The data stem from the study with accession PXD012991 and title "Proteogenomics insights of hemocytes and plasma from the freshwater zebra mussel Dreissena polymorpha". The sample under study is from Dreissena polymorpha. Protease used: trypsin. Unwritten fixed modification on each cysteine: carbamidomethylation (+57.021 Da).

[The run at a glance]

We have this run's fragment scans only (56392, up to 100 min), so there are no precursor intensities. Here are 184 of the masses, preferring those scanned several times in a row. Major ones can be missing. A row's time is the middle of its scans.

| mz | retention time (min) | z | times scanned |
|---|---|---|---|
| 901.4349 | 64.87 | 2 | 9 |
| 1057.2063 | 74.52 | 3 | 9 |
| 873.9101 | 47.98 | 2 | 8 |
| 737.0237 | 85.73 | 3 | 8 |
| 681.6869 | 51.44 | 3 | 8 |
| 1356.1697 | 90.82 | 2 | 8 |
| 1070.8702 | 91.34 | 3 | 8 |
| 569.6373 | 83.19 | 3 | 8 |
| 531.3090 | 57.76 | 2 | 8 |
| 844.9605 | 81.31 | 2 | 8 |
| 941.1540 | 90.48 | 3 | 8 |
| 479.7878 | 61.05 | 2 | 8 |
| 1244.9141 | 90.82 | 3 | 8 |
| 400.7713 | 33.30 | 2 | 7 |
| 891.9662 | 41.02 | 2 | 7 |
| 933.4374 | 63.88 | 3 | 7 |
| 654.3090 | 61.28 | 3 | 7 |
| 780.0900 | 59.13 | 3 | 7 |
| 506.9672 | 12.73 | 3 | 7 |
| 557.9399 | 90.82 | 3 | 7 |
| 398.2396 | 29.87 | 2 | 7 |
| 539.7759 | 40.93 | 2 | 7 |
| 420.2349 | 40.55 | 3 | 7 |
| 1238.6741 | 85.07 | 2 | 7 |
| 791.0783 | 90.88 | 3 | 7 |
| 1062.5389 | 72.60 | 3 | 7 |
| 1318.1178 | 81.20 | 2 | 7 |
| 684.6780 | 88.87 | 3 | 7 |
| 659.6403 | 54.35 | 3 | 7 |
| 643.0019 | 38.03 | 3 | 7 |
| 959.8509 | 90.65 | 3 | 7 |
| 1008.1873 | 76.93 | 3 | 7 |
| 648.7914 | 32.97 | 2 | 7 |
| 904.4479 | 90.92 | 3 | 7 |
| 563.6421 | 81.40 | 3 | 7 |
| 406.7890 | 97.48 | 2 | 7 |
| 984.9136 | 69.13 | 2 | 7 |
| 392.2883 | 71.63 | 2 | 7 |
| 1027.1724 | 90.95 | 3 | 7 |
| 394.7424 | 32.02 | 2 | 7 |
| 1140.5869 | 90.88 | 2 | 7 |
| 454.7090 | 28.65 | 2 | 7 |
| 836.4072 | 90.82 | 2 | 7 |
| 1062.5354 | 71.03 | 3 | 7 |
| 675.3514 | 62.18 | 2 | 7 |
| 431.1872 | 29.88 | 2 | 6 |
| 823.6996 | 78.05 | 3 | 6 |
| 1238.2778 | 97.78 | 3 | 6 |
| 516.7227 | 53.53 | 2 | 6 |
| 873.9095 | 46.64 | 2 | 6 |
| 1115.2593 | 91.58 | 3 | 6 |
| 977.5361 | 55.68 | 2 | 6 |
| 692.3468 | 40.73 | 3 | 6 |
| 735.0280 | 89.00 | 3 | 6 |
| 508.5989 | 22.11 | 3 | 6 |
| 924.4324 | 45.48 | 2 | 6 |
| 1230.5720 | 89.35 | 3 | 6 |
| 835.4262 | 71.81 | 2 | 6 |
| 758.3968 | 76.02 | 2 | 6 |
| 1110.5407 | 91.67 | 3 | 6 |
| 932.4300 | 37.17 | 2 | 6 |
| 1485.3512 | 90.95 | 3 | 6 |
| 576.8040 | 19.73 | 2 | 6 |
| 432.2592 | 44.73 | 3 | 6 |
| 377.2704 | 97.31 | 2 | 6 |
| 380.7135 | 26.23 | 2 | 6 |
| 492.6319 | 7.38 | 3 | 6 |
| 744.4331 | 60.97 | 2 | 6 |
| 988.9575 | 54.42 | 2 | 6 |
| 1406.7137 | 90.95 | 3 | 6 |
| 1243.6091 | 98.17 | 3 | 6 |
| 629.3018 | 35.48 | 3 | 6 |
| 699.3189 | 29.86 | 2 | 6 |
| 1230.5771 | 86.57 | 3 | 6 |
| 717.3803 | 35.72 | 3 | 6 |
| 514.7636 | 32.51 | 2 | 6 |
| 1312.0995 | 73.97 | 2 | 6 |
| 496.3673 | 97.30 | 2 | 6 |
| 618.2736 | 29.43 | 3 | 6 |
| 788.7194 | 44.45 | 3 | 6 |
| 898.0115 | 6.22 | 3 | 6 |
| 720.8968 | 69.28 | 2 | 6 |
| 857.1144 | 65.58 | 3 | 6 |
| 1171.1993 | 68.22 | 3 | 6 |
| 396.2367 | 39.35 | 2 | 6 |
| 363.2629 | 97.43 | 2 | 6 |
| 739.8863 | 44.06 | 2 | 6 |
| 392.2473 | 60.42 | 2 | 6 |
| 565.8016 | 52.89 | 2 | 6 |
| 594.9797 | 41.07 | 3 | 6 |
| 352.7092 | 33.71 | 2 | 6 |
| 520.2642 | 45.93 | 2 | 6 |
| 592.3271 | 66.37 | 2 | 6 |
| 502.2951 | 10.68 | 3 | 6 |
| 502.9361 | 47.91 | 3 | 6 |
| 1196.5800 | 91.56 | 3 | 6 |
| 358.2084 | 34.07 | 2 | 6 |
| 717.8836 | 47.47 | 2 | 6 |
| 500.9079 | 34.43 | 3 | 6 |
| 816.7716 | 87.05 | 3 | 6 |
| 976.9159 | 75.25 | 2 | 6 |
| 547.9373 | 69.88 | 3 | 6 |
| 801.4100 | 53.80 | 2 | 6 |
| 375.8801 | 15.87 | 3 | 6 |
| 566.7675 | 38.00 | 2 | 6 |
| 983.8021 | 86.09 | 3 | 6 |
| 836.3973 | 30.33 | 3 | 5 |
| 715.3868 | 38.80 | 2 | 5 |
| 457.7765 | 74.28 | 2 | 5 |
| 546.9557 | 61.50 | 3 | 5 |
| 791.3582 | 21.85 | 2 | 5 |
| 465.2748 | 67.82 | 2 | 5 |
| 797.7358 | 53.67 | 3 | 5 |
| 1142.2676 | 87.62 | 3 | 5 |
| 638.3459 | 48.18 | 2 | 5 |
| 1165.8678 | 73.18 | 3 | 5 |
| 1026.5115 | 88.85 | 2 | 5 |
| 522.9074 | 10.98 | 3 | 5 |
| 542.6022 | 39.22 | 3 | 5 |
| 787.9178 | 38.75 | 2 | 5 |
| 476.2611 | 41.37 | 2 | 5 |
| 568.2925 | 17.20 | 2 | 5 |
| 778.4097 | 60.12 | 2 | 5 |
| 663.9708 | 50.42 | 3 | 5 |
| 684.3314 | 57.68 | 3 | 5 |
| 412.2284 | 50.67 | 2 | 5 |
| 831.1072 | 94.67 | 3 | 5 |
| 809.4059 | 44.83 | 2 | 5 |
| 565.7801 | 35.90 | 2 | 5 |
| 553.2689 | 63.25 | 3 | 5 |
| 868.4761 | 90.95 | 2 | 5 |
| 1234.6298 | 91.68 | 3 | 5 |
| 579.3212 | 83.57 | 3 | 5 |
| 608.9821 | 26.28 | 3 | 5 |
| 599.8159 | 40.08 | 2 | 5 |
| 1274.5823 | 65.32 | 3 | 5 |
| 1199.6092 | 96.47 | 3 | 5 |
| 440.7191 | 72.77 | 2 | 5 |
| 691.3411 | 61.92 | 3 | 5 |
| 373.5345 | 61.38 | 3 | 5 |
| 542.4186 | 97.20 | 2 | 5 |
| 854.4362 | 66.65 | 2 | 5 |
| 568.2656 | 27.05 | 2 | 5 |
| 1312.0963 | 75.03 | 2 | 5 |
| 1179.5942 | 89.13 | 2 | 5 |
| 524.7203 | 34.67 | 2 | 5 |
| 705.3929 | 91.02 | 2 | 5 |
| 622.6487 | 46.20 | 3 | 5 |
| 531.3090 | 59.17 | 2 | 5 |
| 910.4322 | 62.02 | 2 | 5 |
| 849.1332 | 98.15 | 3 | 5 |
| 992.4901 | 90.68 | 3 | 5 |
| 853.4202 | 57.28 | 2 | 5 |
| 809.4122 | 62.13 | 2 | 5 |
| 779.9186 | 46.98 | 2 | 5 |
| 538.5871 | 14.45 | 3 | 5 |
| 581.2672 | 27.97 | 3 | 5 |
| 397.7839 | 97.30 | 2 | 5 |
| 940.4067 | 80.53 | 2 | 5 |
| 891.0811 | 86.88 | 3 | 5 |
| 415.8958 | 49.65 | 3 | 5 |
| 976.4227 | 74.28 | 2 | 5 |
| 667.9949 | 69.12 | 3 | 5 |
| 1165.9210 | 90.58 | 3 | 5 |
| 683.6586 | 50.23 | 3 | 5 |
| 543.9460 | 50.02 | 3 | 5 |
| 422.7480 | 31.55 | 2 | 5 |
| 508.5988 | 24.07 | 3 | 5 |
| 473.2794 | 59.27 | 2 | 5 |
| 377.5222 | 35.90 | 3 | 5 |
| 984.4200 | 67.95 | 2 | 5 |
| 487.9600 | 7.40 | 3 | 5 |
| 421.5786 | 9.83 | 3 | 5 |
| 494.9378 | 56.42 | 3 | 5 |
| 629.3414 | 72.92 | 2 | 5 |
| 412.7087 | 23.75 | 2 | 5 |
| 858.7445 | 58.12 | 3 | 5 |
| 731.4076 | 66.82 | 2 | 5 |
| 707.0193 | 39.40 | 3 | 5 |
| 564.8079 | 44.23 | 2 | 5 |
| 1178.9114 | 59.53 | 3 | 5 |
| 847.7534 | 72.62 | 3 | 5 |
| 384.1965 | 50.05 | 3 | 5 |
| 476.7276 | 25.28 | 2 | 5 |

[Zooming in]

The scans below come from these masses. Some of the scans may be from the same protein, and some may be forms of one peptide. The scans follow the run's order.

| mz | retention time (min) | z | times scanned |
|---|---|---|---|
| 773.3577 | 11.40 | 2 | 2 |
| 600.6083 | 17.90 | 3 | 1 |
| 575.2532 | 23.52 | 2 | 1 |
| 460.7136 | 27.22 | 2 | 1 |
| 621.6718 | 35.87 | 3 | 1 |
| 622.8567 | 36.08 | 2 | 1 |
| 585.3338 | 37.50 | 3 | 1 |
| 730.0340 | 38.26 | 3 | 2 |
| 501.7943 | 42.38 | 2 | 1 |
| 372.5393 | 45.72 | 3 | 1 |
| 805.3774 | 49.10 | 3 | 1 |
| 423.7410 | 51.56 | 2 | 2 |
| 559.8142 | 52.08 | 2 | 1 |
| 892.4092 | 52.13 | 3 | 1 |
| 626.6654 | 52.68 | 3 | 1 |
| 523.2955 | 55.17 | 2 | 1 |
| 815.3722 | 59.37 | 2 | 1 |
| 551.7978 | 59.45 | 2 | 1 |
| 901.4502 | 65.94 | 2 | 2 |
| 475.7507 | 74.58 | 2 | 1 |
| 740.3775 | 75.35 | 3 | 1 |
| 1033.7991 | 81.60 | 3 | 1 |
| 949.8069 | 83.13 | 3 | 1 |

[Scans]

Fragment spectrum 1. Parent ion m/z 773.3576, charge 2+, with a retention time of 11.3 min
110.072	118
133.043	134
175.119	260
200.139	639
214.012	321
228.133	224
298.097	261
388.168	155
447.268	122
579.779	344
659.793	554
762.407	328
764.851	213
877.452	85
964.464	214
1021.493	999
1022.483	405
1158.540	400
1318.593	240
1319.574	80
Fragment matches:
175.119: y1
447.268: y4
762.407: y7
877.452: y8
964.464: y9
1021.493: y10
1158.540: y11
579.779: y11 2+
1318.593: y12
659.793: y12 2+
228.133: b2
388.168: b3
200.139: a2
764.851: p-NH3 2+
298.097: internal-CH
110.072: Imm-H
133.043: Imm-C(cam)
Candidate peptides:
- NICHGSDSVESGKR (high, 99%)

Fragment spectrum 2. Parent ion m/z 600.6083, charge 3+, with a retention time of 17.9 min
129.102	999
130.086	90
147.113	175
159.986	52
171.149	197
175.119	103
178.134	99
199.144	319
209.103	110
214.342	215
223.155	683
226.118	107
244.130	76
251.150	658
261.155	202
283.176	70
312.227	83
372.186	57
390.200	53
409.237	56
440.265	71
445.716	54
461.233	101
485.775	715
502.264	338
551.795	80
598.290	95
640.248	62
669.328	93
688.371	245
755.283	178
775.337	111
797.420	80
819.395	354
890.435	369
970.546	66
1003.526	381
Fragment matches:
147.113: y1
261.155: y2
390.200: y3
461.233: y4
598.290: y5
669.328: y6
797.420: y7
775.337: y14 2+
251.150: b2
640.248: b6
755.283: b7
129.102: y1-H2O
130.086: y1-NH3
244.130: y2-NH3
372.186: y3-H2O
223.155: a2
Candidate peptides:
- HLGGCDDTFKAHAENK (high, 99%)

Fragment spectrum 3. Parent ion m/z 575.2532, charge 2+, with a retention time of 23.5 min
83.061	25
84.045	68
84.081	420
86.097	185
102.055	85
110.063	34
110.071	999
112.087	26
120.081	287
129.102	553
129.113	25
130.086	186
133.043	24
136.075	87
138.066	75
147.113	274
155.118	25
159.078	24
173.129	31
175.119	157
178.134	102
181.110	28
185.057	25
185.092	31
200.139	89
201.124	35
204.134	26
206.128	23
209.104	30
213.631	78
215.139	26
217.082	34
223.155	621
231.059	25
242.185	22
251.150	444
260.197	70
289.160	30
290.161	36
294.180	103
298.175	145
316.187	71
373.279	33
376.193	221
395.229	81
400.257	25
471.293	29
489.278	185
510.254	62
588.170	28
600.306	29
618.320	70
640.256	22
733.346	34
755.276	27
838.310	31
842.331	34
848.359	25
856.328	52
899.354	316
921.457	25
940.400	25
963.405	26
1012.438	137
Against scan 2, this peptide measures about 650.31 Da lighter. Recurring here: that scan's b2, b6, b7 and y1.
Fragment matches:
147.113: y1
294.180: y2
395.229: y3
510.254: y4
842.331: y7
899.354: y8
1012.438: y9
251.150: b2
640.256: b6
755.276: b7
856.328: b8
129.102: y1-H2O
130.086: y1-NH3
290.161: b3-H2O
838.310: b8-H2O
223.155: a2
217.082: internal-DT
231.059: internal-DD
84.081: Imm-K-NH3
86.097: Imm-L/I
110.071: Imm-H
120.081: Imm-F
133.043: Imm-C(cam)
Candidate peptides:
- HLGGCDDTFK (high, 99%)

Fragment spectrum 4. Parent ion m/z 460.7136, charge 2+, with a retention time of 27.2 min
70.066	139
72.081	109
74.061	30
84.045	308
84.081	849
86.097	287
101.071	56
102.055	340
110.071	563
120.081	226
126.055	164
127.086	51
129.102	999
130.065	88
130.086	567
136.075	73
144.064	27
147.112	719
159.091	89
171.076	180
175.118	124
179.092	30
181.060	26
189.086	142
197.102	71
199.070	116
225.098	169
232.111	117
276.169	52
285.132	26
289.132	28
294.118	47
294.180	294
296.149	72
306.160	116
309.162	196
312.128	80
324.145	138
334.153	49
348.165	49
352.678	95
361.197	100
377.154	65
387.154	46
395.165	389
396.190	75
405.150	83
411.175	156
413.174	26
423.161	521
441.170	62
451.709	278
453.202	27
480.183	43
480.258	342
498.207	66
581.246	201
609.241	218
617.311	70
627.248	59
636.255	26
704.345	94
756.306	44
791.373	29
Fragment matches:
147.112: y1
294.180: y2
480.258: y3
617.311: y4
309.162: y4 2+
704.345: y5
352.678: y5 2+
791.373: y6
396.190: y6 2+
441.170: b4
627.248: b5
129.102: y1-H2O
130.086: y1-NH3
276.169: y2-H2O
199.070: b2-H2O
423.161: b4-H2O
609.241: b5-H2O
756.306: b6-H2O
102.055: a1
189.086: a2
413.174: a4
451.709: p-H2O 2+
197.102: internal-SH-CO
225.098: internal-SH
294.118: internal-SSH-H2O
296.149: internal-HW-CO
306.160: internal-WF-CO
312.128: internal-SSH
324.145: internal-HW
334.153: internal-WF
411.175: internal-SHW
498.207: internal-SSHW
84.045: Imm-E-H2O
84.081: Imm-K-NH3
110.071: Imm-H
120.081: Imm-F
159.091: Imm-W
Candidate peptides:
- ESSHWFK (fairly high, 90%)

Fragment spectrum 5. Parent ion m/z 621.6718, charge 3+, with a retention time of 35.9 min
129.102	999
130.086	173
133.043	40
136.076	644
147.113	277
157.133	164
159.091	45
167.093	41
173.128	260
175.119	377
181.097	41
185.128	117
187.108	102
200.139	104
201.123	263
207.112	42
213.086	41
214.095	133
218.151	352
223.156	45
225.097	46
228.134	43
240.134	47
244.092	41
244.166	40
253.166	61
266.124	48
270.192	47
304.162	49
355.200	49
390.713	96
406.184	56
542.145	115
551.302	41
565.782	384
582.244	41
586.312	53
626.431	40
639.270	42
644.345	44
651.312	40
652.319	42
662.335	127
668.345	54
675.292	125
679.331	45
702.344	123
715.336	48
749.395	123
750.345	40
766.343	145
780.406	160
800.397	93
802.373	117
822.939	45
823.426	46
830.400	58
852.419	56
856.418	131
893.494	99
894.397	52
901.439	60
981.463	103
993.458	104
Fragment matches:
147.113: y1
218.151: y2
167.093: y3 2+
662.335: y6
856.418: y8
355.200: b6 2+
780.406: b7
390.713: b7 2+
893.494: b8
644.345: b12 2+
822.939: b15 2+
129.102: y1-H2O
130.086: y1-NH3
200.139: y2-H2O
201.123: y2-NH3
668.345: y13-NH3 2+
Candidate peptides:
- KLMHQAAILGHSIEDAK with an M+1 precursor (high, 99%)

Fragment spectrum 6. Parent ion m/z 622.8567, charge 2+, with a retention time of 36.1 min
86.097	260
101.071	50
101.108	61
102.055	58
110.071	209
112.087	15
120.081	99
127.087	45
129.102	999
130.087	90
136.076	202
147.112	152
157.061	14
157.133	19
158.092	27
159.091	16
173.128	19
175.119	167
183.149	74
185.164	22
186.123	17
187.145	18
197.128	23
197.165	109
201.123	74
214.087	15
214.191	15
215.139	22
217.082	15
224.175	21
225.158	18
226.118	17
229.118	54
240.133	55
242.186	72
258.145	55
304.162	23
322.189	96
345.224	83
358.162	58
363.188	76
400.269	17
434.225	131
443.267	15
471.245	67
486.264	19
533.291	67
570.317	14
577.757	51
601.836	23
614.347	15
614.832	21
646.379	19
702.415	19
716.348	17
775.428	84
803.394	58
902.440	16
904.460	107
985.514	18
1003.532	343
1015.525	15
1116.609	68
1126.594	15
Fragment matches:
147.112: y1
363.188: y3
434.225: y4
533.291: y5
646.379: y6
775.428: y7
904.460: y8
1003.532: y9
1116.609: y10
242.186: b2
129.102: y1-H2O
130.087: y1-NH3
258.145: y2-H2O
985.514: y9-H2O
224.175: b2-H2O
225.158: b2-NH3
101.108: a1
214.191: a2
614.347: p-NH3 2+
358.162: internal-VEE
471.245: internal-IVEE
86.097: Imm-L/I
102.055: Imm-E
Candidate peptides:
- KIVEEIVASEK (high, 99%)

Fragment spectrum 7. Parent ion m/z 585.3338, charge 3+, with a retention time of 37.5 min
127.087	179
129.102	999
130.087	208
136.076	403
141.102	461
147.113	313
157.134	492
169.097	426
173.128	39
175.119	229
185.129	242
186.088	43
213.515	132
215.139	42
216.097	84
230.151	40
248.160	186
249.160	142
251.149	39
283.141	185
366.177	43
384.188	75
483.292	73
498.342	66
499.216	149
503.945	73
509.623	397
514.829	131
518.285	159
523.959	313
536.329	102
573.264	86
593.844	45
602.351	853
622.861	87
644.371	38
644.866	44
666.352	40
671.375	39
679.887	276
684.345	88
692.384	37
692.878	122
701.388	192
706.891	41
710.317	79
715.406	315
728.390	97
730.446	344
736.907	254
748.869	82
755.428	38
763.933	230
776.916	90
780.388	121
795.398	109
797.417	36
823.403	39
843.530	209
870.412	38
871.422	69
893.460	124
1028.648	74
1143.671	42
Fragment matches:
147.113: y1
248.160: y2
602.351: y6
730.446: y7
843.530: y8
1028.648: y10
514.829: y10 2+
1143.671: y11
622.861: y12 2+
679.887: y13 2+
715.406: y14 2+
763.933: y15 2+
509.623: y15 3+
130.087: y1-NH3
230.151: y2-H2O
671.375: y13-NH3 2+
706.891: y14-NH3 2+
129.102: a1
141.102: internal-AP-CO
169.097: internal-AP
186.088: internal-AN
215.139: internal-LT
216.097: internal-NT
283.141: internal-PAN
384.188: internal-PANT
499.216: internal-PANTD
Candidate peptides:
- (carb)-LAPANTDGKIKPGSLTK (low, 55%)
- LAPANTDGK(carb)IKPGSLTK (very low, 15%)

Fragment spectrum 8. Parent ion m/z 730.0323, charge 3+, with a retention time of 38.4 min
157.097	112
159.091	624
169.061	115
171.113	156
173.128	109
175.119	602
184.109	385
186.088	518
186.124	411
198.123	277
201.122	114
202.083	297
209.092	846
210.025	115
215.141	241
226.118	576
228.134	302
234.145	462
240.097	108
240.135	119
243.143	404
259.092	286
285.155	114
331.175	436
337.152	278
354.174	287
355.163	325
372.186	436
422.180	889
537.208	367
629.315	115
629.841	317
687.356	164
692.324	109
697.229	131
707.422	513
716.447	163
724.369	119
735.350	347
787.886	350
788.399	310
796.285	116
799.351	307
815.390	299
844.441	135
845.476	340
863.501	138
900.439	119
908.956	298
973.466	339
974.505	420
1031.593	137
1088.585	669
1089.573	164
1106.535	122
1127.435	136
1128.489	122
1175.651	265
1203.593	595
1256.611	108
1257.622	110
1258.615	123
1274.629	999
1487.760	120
Fragment matches:
234.145: y2
716.447: y6
845.476: y7
1088.585: y9
1203.593: y10
1274.629: y11
687.356: y12 2+
1487.760: y13
787.886: y14 2+
844.441: y15 2+
908.956: y16 2+
973.466: y17 2+
243.143: b2
372.186: b3
815.390: b7
1256.611: y11-H2O
1257.622: y11-NH3
629.315: y11-NH3 2+
900.439: y16-NH3 2+
226.118: b2-NH3
354.174: b3-H2O
355.163: b3-NH3
724.369: p-NH3 3+
285.155: internal-NVA
1258.615: y11-NH3 13C
Candidate peptides:
- NKEELSNVADNEEVRNLSK (high, 99%)

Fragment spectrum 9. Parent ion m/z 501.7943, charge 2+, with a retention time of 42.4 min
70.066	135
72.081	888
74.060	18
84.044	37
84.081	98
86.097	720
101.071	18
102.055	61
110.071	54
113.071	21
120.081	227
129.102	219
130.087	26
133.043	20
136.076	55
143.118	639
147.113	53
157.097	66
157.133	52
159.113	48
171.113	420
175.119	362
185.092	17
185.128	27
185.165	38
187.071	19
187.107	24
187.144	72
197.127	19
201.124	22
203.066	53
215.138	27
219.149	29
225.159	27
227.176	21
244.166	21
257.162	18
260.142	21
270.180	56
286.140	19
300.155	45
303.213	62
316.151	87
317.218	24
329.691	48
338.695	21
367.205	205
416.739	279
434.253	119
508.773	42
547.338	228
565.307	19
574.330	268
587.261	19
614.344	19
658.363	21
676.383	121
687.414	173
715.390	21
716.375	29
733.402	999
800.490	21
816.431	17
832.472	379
Fragment matches:
175.119: y1
303.213: y2
434.253: y3
547.338: y4
676.383: y5
338.695: y5 2+
733.402: y6
367.205: y6 2+
832.472: y7
416.739: y7 2+
171.113: b2
270.180: b3
658.363: y5-H2O
329.691: y5-H2O 2+
715.390: y6-H2O
716.375: y6-NH3
143.118: a2
129.102: internal-VG-CO
157.097: internal-VG
187.071: internal-GE
260.142: internal-MK
286.140: internal-VGE
300.155: internal-GEI
72.081: Imm-V
84.044: Imm-E-H2O
84.081: Imm-K-NH3
86.097: Imm-L/I
102.055: Imm-E
Candidate peptides:
- GLVGEIMKR (high, 99%)

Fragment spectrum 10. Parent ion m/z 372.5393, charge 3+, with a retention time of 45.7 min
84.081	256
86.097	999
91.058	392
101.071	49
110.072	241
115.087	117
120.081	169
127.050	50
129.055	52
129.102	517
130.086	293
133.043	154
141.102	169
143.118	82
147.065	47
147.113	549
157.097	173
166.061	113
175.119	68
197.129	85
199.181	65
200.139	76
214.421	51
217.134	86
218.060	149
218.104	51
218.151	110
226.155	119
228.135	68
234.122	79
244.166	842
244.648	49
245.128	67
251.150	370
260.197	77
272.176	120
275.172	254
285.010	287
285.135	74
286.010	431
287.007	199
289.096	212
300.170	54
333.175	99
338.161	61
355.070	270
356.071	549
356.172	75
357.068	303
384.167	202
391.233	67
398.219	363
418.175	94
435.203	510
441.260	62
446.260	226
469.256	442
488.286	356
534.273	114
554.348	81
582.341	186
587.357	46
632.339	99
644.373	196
Fragment matches:
147.113: y1
218.151: y2
275.172: y3
435.203: y4
218.104: y4 2+
534.273: y5
251.150: b2
398.219: b3
469.256: b4
582.341: b5
129.102: y1-H2O
130.086: y1-NH3
200.139: y2-H2O
418.175: y4-NH3
441.260: a4
554.348: a5
289.096: internal-CGA
356.172: internal-HFA
84.081: Imm-K-NH3
86.097: Imm-L/I
110.072: Imm-H
120.081: Imm-F
133.043: Imm-C(cam)
Candidate peptides:
- IHFALVCGAK (high, 99%)

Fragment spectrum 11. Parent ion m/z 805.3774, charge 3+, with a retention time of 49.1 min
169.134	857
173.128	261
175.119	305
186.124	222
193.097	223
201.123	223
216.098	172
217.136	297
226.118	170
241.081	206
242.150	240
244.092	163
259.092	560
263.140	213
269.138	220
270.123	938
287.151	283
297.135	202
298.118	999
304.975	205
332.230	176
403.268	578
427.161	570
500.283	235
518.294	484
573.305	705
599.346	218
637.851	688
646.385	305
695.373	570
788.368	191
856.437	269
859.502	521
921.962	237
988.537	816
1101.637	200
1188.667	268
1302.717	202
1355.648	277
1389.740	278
Fragment matches:
332.230: y3
403.268: y4
518.294: y5
646.385: y6
859.502: y8
988.537: y9
1101.637: y10
1188.667: y11
1302.717: y12
1389.740: y13
695.373: y13 2+
500.283: y5-H2O
297.135: b2-H2O
298.118: b2-NH3
427.161: b3-NH3
287.151: a2
173.128: internal-SL-CO
186.124: internal-GK
201.123: internal-SL
216.098: internal-EN-CO
241.081: internal-EE-H2O
244.092: internal-EN
259.092: internal-EE
Candidate peptides:
- QWEEMTGYSNSLENVKDAGKK (fairly high, 90%)

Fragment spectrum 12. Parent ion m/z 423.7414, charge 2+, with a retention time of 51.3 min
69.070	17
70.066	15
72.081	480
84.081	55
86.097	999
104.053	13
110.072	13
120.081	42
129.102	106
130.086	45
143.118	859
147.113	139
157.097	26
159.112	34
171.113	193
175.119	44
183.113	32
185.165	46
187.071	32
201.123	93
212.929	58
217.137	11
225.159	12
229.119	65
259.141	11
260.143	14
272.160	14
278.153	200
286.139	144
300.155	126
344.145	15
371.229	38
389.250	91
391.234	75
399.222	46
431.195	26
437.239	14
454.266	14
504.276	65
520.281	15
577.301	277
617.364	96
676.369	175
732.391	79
Against scan 9, the neutral mass is about 156.11 Da lighter. Shared peaks include that scan's b2. Shifted by that mass: scan 9's y2 to 147.113 (y1 here), y3 to 278.153 (y2 here), y4 to 391.234 (y3 here), y5 to 520.281 (y4 here), y6 to 577.301 (y5 here).
Fragment matches:
147.113: y1
278.153: y2
391.234: y3
520.281: y4
577.301: y5
676.369: y6
171.113: b2
129.102: y1-H2O
130.086: y1-NH3
260.143: y2-H2O
143.118: a2
157.097: internal-VG
187.071: internal-GE
286.139: internal-VGE
300.155: internal-GEI
399.222: internal-LVGE
431.195: internal-GEIM
72.081: Imm-V
84.081: Imm-K-NH3
86.097: Imm-L/I
104.053: Imm-M
Candidate peptides:
- GLVGEIMK (high, 99%)

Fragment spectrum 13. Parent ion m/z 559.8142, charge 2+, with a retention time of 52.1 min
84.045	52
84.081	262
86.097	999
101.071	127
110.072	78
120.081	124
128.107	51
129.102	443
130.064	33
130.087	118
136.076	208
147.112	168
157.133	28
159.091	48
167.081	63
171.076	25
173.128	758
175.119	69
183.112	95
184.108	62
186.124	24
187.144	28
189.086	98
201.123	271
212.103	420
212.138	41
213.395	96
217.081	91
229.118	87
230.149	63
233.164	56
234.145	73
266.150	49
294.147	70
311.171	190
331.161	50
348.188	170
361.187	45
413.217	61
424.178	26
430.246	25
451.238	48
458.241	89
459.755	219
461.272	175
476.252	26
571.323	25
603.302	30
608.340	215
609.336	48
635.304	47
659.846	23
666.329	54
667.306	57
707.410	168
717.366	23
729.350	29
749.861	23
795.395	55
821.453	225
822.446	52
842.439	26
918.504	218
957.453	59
Fragment matches:
147.112: y1
234.145: y2
348.188: y3
461.272: y4
608.340: y5
707.410: y6
821.453: y7
918.504: y8
459.755: y8 2+
201.123: b2
129.102: y1-H2O
130.087: y1-NH3
331.161: y3-NH3
451.238: y8-NH3 2+
183.112: b2-H2O
173.128: a2
184.108: internal-PN-CO
212.103: internal-PN
311.171: internal-VPN
361.187: internal-NVF
458.241: internal-PNVF
571.323: internal-PNVFI
84.081: Imm-K-NH3
86.097: Imm-L/I
120.081: Imm-F
Candidate peptides:
- TVPNVFINSK (high, 99%)

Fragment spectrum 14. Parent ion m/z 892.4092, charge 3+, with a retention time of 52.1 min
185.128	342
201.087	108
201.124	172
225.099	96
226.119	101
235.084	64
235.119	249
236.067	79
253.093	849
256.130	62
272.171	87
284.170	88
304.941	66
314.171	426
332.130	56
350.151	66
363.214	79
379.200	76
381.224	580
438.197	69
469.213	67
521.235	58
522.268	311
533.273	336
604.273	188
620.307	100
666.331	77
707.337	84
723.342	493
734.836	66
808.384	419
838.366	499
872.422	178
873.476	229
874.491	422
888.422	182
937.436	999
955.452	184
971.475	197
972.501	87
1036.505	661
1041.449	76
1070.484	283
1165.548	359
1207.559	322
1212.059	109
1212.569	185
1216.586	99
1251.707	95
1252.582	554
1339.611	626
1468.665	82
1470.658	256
Fragment matches:
379.200: y3
533.273: y5
620.307: y6
707.337: y7
808.384: y8
955.452: y9
1070.484: y10
604.273: y11 2+
1212.059: y22 2+
253.093: b2
1468.665: b13
734.836: b13 2+
937.436: y9-H2O
235.084: b2-H2O
225.099: a2
256.130: internal-PGT
438.197: internal-PPQD
1212.569: y22 2+ 13C
Candidate peptides:
- DHPPQDTSYVTQVHDFTSSPGTMK (fairly high, 90%)

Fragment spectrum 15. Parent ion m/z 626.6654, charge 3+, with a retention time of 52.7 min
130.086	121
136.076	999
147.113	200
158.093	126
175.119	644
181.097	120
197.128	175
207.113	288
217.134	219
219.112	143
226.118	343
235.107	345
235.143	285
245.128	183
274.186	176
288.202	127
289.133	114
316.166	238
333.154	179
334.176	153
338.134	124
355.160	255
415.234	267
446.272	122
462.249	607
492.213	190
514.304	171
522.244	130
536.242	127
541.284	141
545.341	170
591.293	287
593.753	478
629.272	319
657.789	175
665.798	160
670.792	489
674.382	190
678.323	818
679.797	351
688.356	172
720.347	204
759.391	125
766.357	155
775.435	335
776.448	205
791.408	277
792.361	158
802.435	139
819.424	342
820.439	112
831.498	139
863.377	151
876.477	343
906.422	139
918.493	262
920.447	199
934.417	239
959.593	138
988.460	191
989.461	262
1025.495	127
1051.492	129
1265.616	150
Fragment matches:
147.113: y1
446.272: y4
545.341: y5
674.382: y6
775.435: y7
876.477: y8
1265.616: y12
197.128: b2
415.234: b4
514.304: b5
130.086: y1-NH3
759.391: y15-NH3 2+
Candidate peptides:
- VPFAVVGSNMTTEVNGKK (high, 99%)

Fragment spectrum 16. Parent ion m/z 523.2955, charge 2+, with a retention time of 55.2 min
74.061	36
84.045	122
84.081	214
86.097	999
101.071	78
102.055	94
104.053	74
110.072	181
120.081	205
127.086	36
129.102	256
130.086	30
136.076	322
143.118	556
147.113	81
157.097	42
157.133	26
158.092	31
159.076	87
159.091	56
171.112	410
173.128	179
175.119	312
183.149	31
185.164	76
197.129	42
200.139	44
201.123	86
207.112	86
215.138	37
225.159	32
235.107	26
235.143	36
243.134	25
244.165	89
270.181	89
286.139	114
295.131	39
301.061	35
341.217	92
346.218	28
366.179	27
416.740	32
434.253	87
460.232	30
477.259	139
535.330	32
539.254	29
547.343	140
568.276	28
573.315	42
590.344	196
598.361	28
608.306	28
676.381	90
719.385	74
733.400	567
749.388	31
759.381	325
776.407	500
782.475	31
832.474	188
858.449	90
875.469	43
Against scan 9, this peptide measures about 43.00 Da heavier. Recurring here: that scan's b2, b3 and y1. Moved by the same mass: scan 9's y2 to 346.218, y3 to 477.259, y4 to 590.344, y5 to 719.385, y6 to 776.407.
Fragment matches:
175.119: y1
346.218: y2
477.259: y3
590.344: y4
719.385: y5
776.407: y6
875.469: y7
171.112: b2
270.181: b3
158.092: y1-NH3
460.232: y3-NH3
573.315: y4-NH3
759.381: y6-NH3
858.449: y7-NH3
143.118: a2
129.102: internal-VG-CO
157.097: internal-VG
215.138: internal-EI-CO
243.134: internal-EI
286.139: internal-VGE
84.045: Imm-E-H2O
86.097: Imm-L/I
102.055: Imm-E
104.053: Imm-M
Candidate peptides:
- GLVGEIMK(carb)R (fairly high, 90%)

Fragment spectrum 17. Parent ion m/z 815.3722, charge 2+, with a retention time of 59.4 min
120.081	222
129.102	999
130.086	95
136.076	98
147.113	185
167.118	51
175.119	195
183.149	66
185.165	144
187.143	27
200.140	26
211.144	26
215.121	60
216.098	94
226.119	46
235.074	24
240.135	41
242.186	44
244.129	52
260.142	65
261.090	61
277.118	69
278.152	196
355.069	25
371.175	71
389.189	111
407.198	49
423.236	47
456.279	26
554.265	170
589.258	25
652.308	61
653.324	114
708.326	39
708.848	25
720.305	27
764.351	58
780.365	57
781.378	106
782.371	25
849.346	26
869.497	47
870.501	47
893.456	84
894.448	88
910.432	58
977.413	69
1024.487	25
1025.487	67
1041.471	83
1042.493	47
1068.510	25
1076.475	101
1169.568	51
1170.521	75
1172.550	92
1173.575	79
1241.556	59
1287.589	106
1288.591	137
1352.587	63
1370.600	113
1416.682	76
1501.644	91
Fragment matches:
147.113: y1
278.152: y2
407.198: y3
554.265: y4
653.324: y5
781.378: y6
910.432: y7
1041.471: y8
1170.521: y9
1241.556: y10
1370.600: y11
1501.644: y12
260.142: b2
389.189: b3
589.258: b5
720.305: b6
849.346: b7
977.413: b8
1076.475: b9
1352.587: b11
129.102: y1-H2O
130.086: y1-NH3
764.351: y6-NH3
371.175: b3-H2O
120.081: Imm-F
Candidate peptides:
- KMEAEMEQVFEMK (high, 99%)

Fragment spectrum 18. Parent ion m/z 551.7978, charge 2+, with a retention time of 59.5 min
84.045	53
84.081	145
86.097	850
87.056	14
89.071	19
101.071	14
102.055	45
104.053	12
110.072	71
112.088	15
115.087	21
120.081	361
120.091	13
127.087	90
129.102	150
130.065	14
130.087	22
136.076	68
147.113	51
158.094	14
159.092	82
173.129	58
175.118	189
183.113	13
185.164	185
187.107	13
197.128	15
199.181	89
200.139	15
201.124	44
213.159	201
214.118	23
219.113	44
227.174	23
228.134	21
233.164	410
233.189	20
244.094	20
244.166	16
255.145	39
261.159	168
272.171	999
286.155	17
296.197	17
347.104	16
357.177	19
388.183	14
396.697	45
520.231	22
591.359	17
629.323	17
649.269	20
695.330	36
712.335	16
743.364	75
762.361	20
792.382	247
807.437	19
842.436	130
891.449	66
Fragment matches:
175.118: y1
272.171: y2
629.323: y5
743.364: y6
842.436: y7
261.159: b2
158.094: y1-NH3
255.145: y2-NH3
233.164: a2
185.164: internal-IV-CO
213.159: internal-IV
214.118: internal-VN
244.094: internal-NE
357.177: internal-NEL
84.045: Imm-E-H2O
86.097: Imm-L/I
87.056: Imm-N
102.055: Imm-E
112.088: Imm-R-NH3
120.081: Imm-F
Candidate peptides:
- FIVNELDPR (medium, 70%)

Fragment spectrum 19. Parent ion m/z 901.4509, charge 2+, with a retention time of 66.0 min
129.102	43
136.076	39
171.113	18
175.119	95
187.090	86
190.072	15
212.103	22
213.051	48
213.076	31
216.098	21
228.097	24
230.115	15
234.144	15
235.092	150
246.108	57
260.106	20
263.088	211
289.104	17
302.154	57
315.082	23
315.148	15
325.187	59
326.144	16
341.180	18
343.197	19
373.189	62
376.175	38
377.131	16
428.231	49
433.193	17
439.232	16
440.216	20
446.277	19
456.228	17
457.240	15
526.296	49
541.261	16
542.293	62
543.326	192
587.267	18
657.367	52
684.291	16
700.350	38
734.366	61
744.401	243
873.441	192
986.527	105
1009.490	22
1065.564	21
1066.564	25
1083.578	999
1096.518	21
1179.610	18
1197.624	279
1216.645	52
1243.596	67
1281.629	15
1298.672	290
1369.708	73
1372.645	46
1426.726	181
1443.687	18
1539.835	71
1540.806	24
Fragment matches:
175.119: y1
446.277: y4
543.326: y5
657.367: y6
744.401: y7
873.441: y8
986.527: y9
1083.578: y10
542.293: y10 2+
1197.624: y11
1298.672: y12
1369.708: y13
1426.726: y14
263.088: b2
376.175: b3
433.193: b4
526.296: y5-NH3
1065.564: y10-H2O
1066.564: y10-NH3
1179.610: y11-H2O
587.267: b6-H2O
235.092: a2
171.113: internal-LG
212.103: internal-NP
216.098: internal-TN
230.115: internal-GAT
302.154: internal-MLG
325.187: internal-NPL
343.197: internal-LGAT
373.189: internal-MLGA
541.261: internal-PLESN
Candidate peptides:
- MMLGATNPLESNPGTIR (high, 99%)
Another precursor seems to contribute: TGSLAEFSFQSGENISK [z=2] - y2 234.144, b3 246.108, y7 734.366, y9 1009.490, y11 1243.596, y12 1372.645

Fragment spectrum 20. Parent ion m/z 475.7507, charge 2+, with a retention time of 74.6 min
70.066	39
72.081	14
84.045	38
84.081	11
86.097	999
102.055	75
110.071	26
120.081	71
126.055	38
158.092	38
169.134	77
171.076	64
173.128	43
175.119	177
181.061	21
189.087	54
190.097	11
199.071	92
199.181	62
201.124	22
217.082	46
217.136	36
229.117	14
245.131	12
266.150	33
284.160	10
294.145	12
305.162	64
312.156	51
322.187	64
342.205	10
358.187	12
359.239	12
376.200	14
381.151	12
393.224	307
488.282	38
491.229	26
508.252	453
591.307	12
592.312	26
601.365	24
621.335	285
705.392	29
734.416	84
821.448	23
Fragment matches:
175.119: y1
322.187: y2
393.224: y3
508.252: y4
621.335: y5
734.416: y6
821.448: y7
217.082: b2
158.092: y1-NH3
305.162: y2-NH3
376.200: y3-NH3
491.229: y4-NH3
199.071: b2-H2O
312.156: b3-H2O
102.055: a1
189.087: a2
173.128: internal-SL-CO
201.124: internal-SL
229.117: internal-LD
84.045: Imm-E-H2O
86.097: Imm-L/I
120.081: Imm-F
Candidate peptides:
- ESLLDAFR (high, 99%)

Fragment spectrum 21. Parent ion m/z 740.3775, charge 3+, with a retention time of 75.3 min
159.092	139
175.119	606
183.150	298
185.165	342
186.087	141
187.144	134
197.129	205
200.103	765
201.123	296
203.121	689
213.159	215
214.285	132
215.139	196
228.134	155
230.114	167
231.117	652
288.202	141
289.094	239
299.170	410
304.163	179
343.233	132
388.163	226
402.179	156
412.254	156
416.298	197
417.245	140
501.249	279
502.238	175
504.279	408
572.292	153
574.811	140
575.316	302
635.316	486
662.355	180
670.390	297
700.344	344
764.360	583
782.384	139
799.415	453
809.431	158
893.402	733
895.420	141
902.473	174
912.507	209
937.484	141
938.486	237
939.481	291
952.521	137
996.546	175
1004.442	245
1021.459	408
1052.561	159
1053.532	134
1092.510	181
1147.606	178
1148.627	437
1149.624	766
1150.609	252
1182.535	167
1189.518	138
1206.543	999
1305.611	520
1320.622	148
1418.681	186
Fragment matches:
175.119: y1
304.163: y2
417.245: y3
504.279: y4
635.316: y5
764.360: y6
893.402: y7
1021.459: y8
1092.510: y9
1206.543: y11
1305.611: y12
1418.681: y13
200.103: b2
299.170: b3
412.254: b4
572.292: b5
700.344: b6
799.415: b7
912.507: b8
1004.442: y8-NH3
502.238: y8-H2O 2+
1189.518: y11-NH3
782.384: b7-NH3
185.165: internal-VL-CO
186.087: internal-GGA
201.123: internal-SL
213.159: internal-VL
228.134: internal-QV
289.094: internal-CQ
388.163: internal-CQV
402.179: internal-LCQ
501.249: internal-QVLC
Candidate peptides:
- AQVLCQVIVGGAQEEMSLER with an M+2 precursor (high, 99%)

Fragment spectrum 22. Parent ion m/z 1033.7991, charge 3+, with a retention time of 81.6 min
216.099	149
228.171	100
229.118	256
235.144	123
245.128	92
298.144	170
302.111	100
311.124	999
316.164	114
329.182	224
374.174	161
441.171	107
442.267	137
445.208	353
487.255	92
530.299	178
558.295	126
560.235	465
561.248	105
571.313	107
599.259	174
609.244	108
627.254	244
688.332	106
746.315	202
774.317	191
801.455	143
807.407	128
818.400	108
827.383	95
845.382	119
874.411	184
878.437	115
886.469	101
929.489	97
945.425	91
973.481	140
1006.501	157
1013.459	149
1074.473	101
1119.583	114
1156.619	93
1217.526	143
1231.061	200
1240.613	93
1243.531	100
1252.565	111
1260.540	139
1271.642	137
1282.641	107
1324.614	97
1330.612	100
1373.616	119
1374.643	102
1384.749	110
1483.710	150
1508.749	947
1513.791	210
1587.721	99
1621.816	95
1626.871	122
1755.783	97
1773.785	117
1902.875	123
Fragment matches:
311.124: y2
441.171: b4
627.254: b5
774.317: b6
1217.526: b10
1330.612: b11
1587.721: b13
1773.785: b14
1252.565: b20 2+
609.244: b5-H2O
1013.459: b8-H2O
1755.783: b14-H2O
599.259: a5
445.208: internal-PAEF
560.235: internal-PAEFD
746.315: internal-PAEFDW
Candidate peptides:
- ESSHWFKEGEIQEWK(carb)PAEFDWVYE (very low, 25%)
- ESSHWFK(carb)EGEIQEWKPAEFDWVYE (very low, 5%)

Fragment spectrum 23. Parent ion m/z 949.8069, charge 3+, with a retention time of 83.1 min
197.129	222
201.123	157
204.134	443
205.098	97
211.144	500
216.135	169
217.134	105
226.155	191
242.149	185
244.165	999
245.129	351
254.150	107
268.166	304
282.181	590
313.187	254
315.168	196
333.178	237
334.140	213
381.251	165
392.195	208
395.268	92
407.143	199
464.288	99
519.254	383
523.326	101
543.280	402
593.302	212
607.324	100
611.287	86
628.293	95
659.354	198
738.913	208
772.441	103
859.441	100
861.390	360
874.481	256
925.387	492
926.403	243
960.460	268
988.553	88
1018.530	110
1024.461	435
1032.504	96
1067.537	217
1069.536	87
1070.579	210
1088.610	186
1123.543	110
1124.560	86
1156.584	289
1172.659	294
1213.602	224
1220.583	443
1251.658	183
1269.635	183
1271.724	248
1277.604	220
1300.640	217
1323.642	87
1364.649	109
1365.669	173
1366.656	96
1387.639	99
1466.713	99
Fragment matches:
204.134: y2
333.178: y3
519.254: y4
925.387: y7
1024.461: y8
1123.543: y9
1220.583: y10
1277.604: y11
1364.649: y12
216.135: b2
313.187: b3
607.324: b5
874.481: b8
1088.610: b10
1251.658: b11
315.168: y3-H2O
861.390: y7-CH4SO
960.460: y8-CH4SO
1213.602: y11-CH4SO
1300.640: y12-CH4SO
1365.669: b12-NH3
1466.713: b13-NH3
1156.584: b21-NH3 2+
254.150: internal-GPV
268.166: internal-PGL
381.251: internal-PGLI
392.195: internal-PFF
407.143: internal-VCM(ox)
659.354: internal-PFFPGL
Candidate peptides:
- SKPFFPGLITYMTSGPVVCM(ox)VWEGK (high, 99%)

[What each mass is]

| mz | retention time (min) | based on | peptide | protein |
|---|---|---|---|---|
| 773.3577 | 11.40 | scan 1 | NICHGSDSVESGKR | Nucleoside diphosphate kinase (A0A9D4KPC5) |
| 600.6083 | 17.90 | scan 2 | HLGGCDDTFKAHAENK | Uncharacterized protein (A0A9D4JP42) |
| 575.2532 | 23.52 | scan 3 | HLGGCDDTFK | Uncharacterized protein (A0A9D4JP42) |
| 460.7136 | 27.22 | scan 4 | ESSHWFK | Nucleoside diphosphate kinase (A0A9D4KPC5) |
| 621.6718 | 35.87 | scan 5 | KLMHQAAILGHSIEDAK with an M+1 precursor | Uncharacterized protein (A0A9D4JP42) |
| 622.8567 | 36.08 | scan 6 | KIVEEIVASEK | VWFA domain-containing protein (A0A9D4LI89) |
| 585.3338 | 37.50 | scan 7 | (carb)-LAPANTDGKIKPGSLTK (uncertain) | Septin-7 (A0A9D3Y618), if the peptide is right |
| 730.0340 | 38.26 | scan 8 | NKEELSNVADNEEVRNLSK | VWFA domain-containing protein (A0A9D4LI89) |
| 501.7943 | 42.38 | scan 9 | GLVGEIMKR | Nucleoside diphosphate kinase (A0A9D4KPC5) |
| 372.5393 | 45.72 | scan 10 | IHFALVCGAK | DUF547 domain-containing protein (A0A9D4R7E5) |
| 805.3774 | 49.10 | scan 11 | QWEEMTGYSNSLENVKDAGKK | Septin-7 (A0A9D3Y618) |
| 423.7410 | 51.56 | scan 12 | GLVGEIMK | Nucleoside diphosphate kinase (A0A9D4KPC5) |
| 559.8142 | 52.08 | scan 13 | TVPNVFINSK | Uncharacterized protein (A0A9D4JP42) |
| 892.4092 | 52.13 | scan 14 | DHPPQDTSYVTQVHDFTSSPGTMK | VWFA domain-containing protein (A0A9D4LI89) |
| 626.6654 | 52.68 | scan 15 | VPFAVVGSNMTTEVNGKK | Septin-7 (A0A9D3Y618) |
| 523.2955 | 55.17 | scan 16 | GLVGEIMK(carb)R | Nucleoside diphosphate kinase (A0A9D4KPC5) |
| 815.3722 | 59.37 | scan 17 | KMEAEMEQVFEMK | Septin-7 (A0A9D3Y618) |
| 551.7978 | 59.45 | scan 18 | FIVNELDPR (uncertain) | DUF547 domain-containing protein (A0A9D4R7E5), if the peptide is right |
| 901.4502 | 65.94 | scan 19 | MMLGATNPLESNPGTIR | Nucleoside diphosphate kinase (A0A9D4KPC5) |
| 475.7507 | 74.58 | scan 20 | ESLLDAFR | EF-hand domain-containing protein (A0A9D4L7Y8) |
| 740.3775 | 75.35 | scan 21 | AQVLCQVIVGGAQEEMSLER with an M+2 precursor | VWFA domain-containing protein (A0A9D4LI89) |
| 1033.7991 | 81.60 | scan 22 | ESSHWFKEGEIQEWK(carb)PAEFDWVYE (only a guess) | Nucleoside diphosphate kinase (A0A9D4KPC5), if the peptide is right |
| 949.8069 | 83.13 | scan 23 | SKPFFPGLITYMTSGPVVCM(ox)VWEGK | Nucleoside diphosphate kinase (A0A9D4KPC5) |

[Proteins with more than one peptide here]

- Scans 1, 4, 9, 12, 16, 19 and 23: 6 peptides of Nucleoside diphosphate kinase (DPMN_116739, A0A9D4KPC5). These scans cover residues 21-29, 59-83, 91-107 and 117-137 of its 154 residues. Scan 22 may belong here too.
- Scans 2, 3, 5 and 13: 4 peptides of Uncharacterized protein (DPMN_121039, A0A9D4JP42). These scans cover residues 117-142 and 211-227 of its 284 residues.
- Scans 6, 8, 14 and 21: 4 peptides of VWFA domain-containing protein (DPMN_101876, A0A9D4LI89). These scans cover residues 48-58, 70-93, 206-225 and 270-288 of its 407 residues.
- Scans 11, 15 and 17: 3 peptides of Septin-7 (DPMN_193082, A0A9D3Y618). These scans cover residues 306-323, 411-423 and 469-489 of its 495 residues. Scan 7 may belong here too.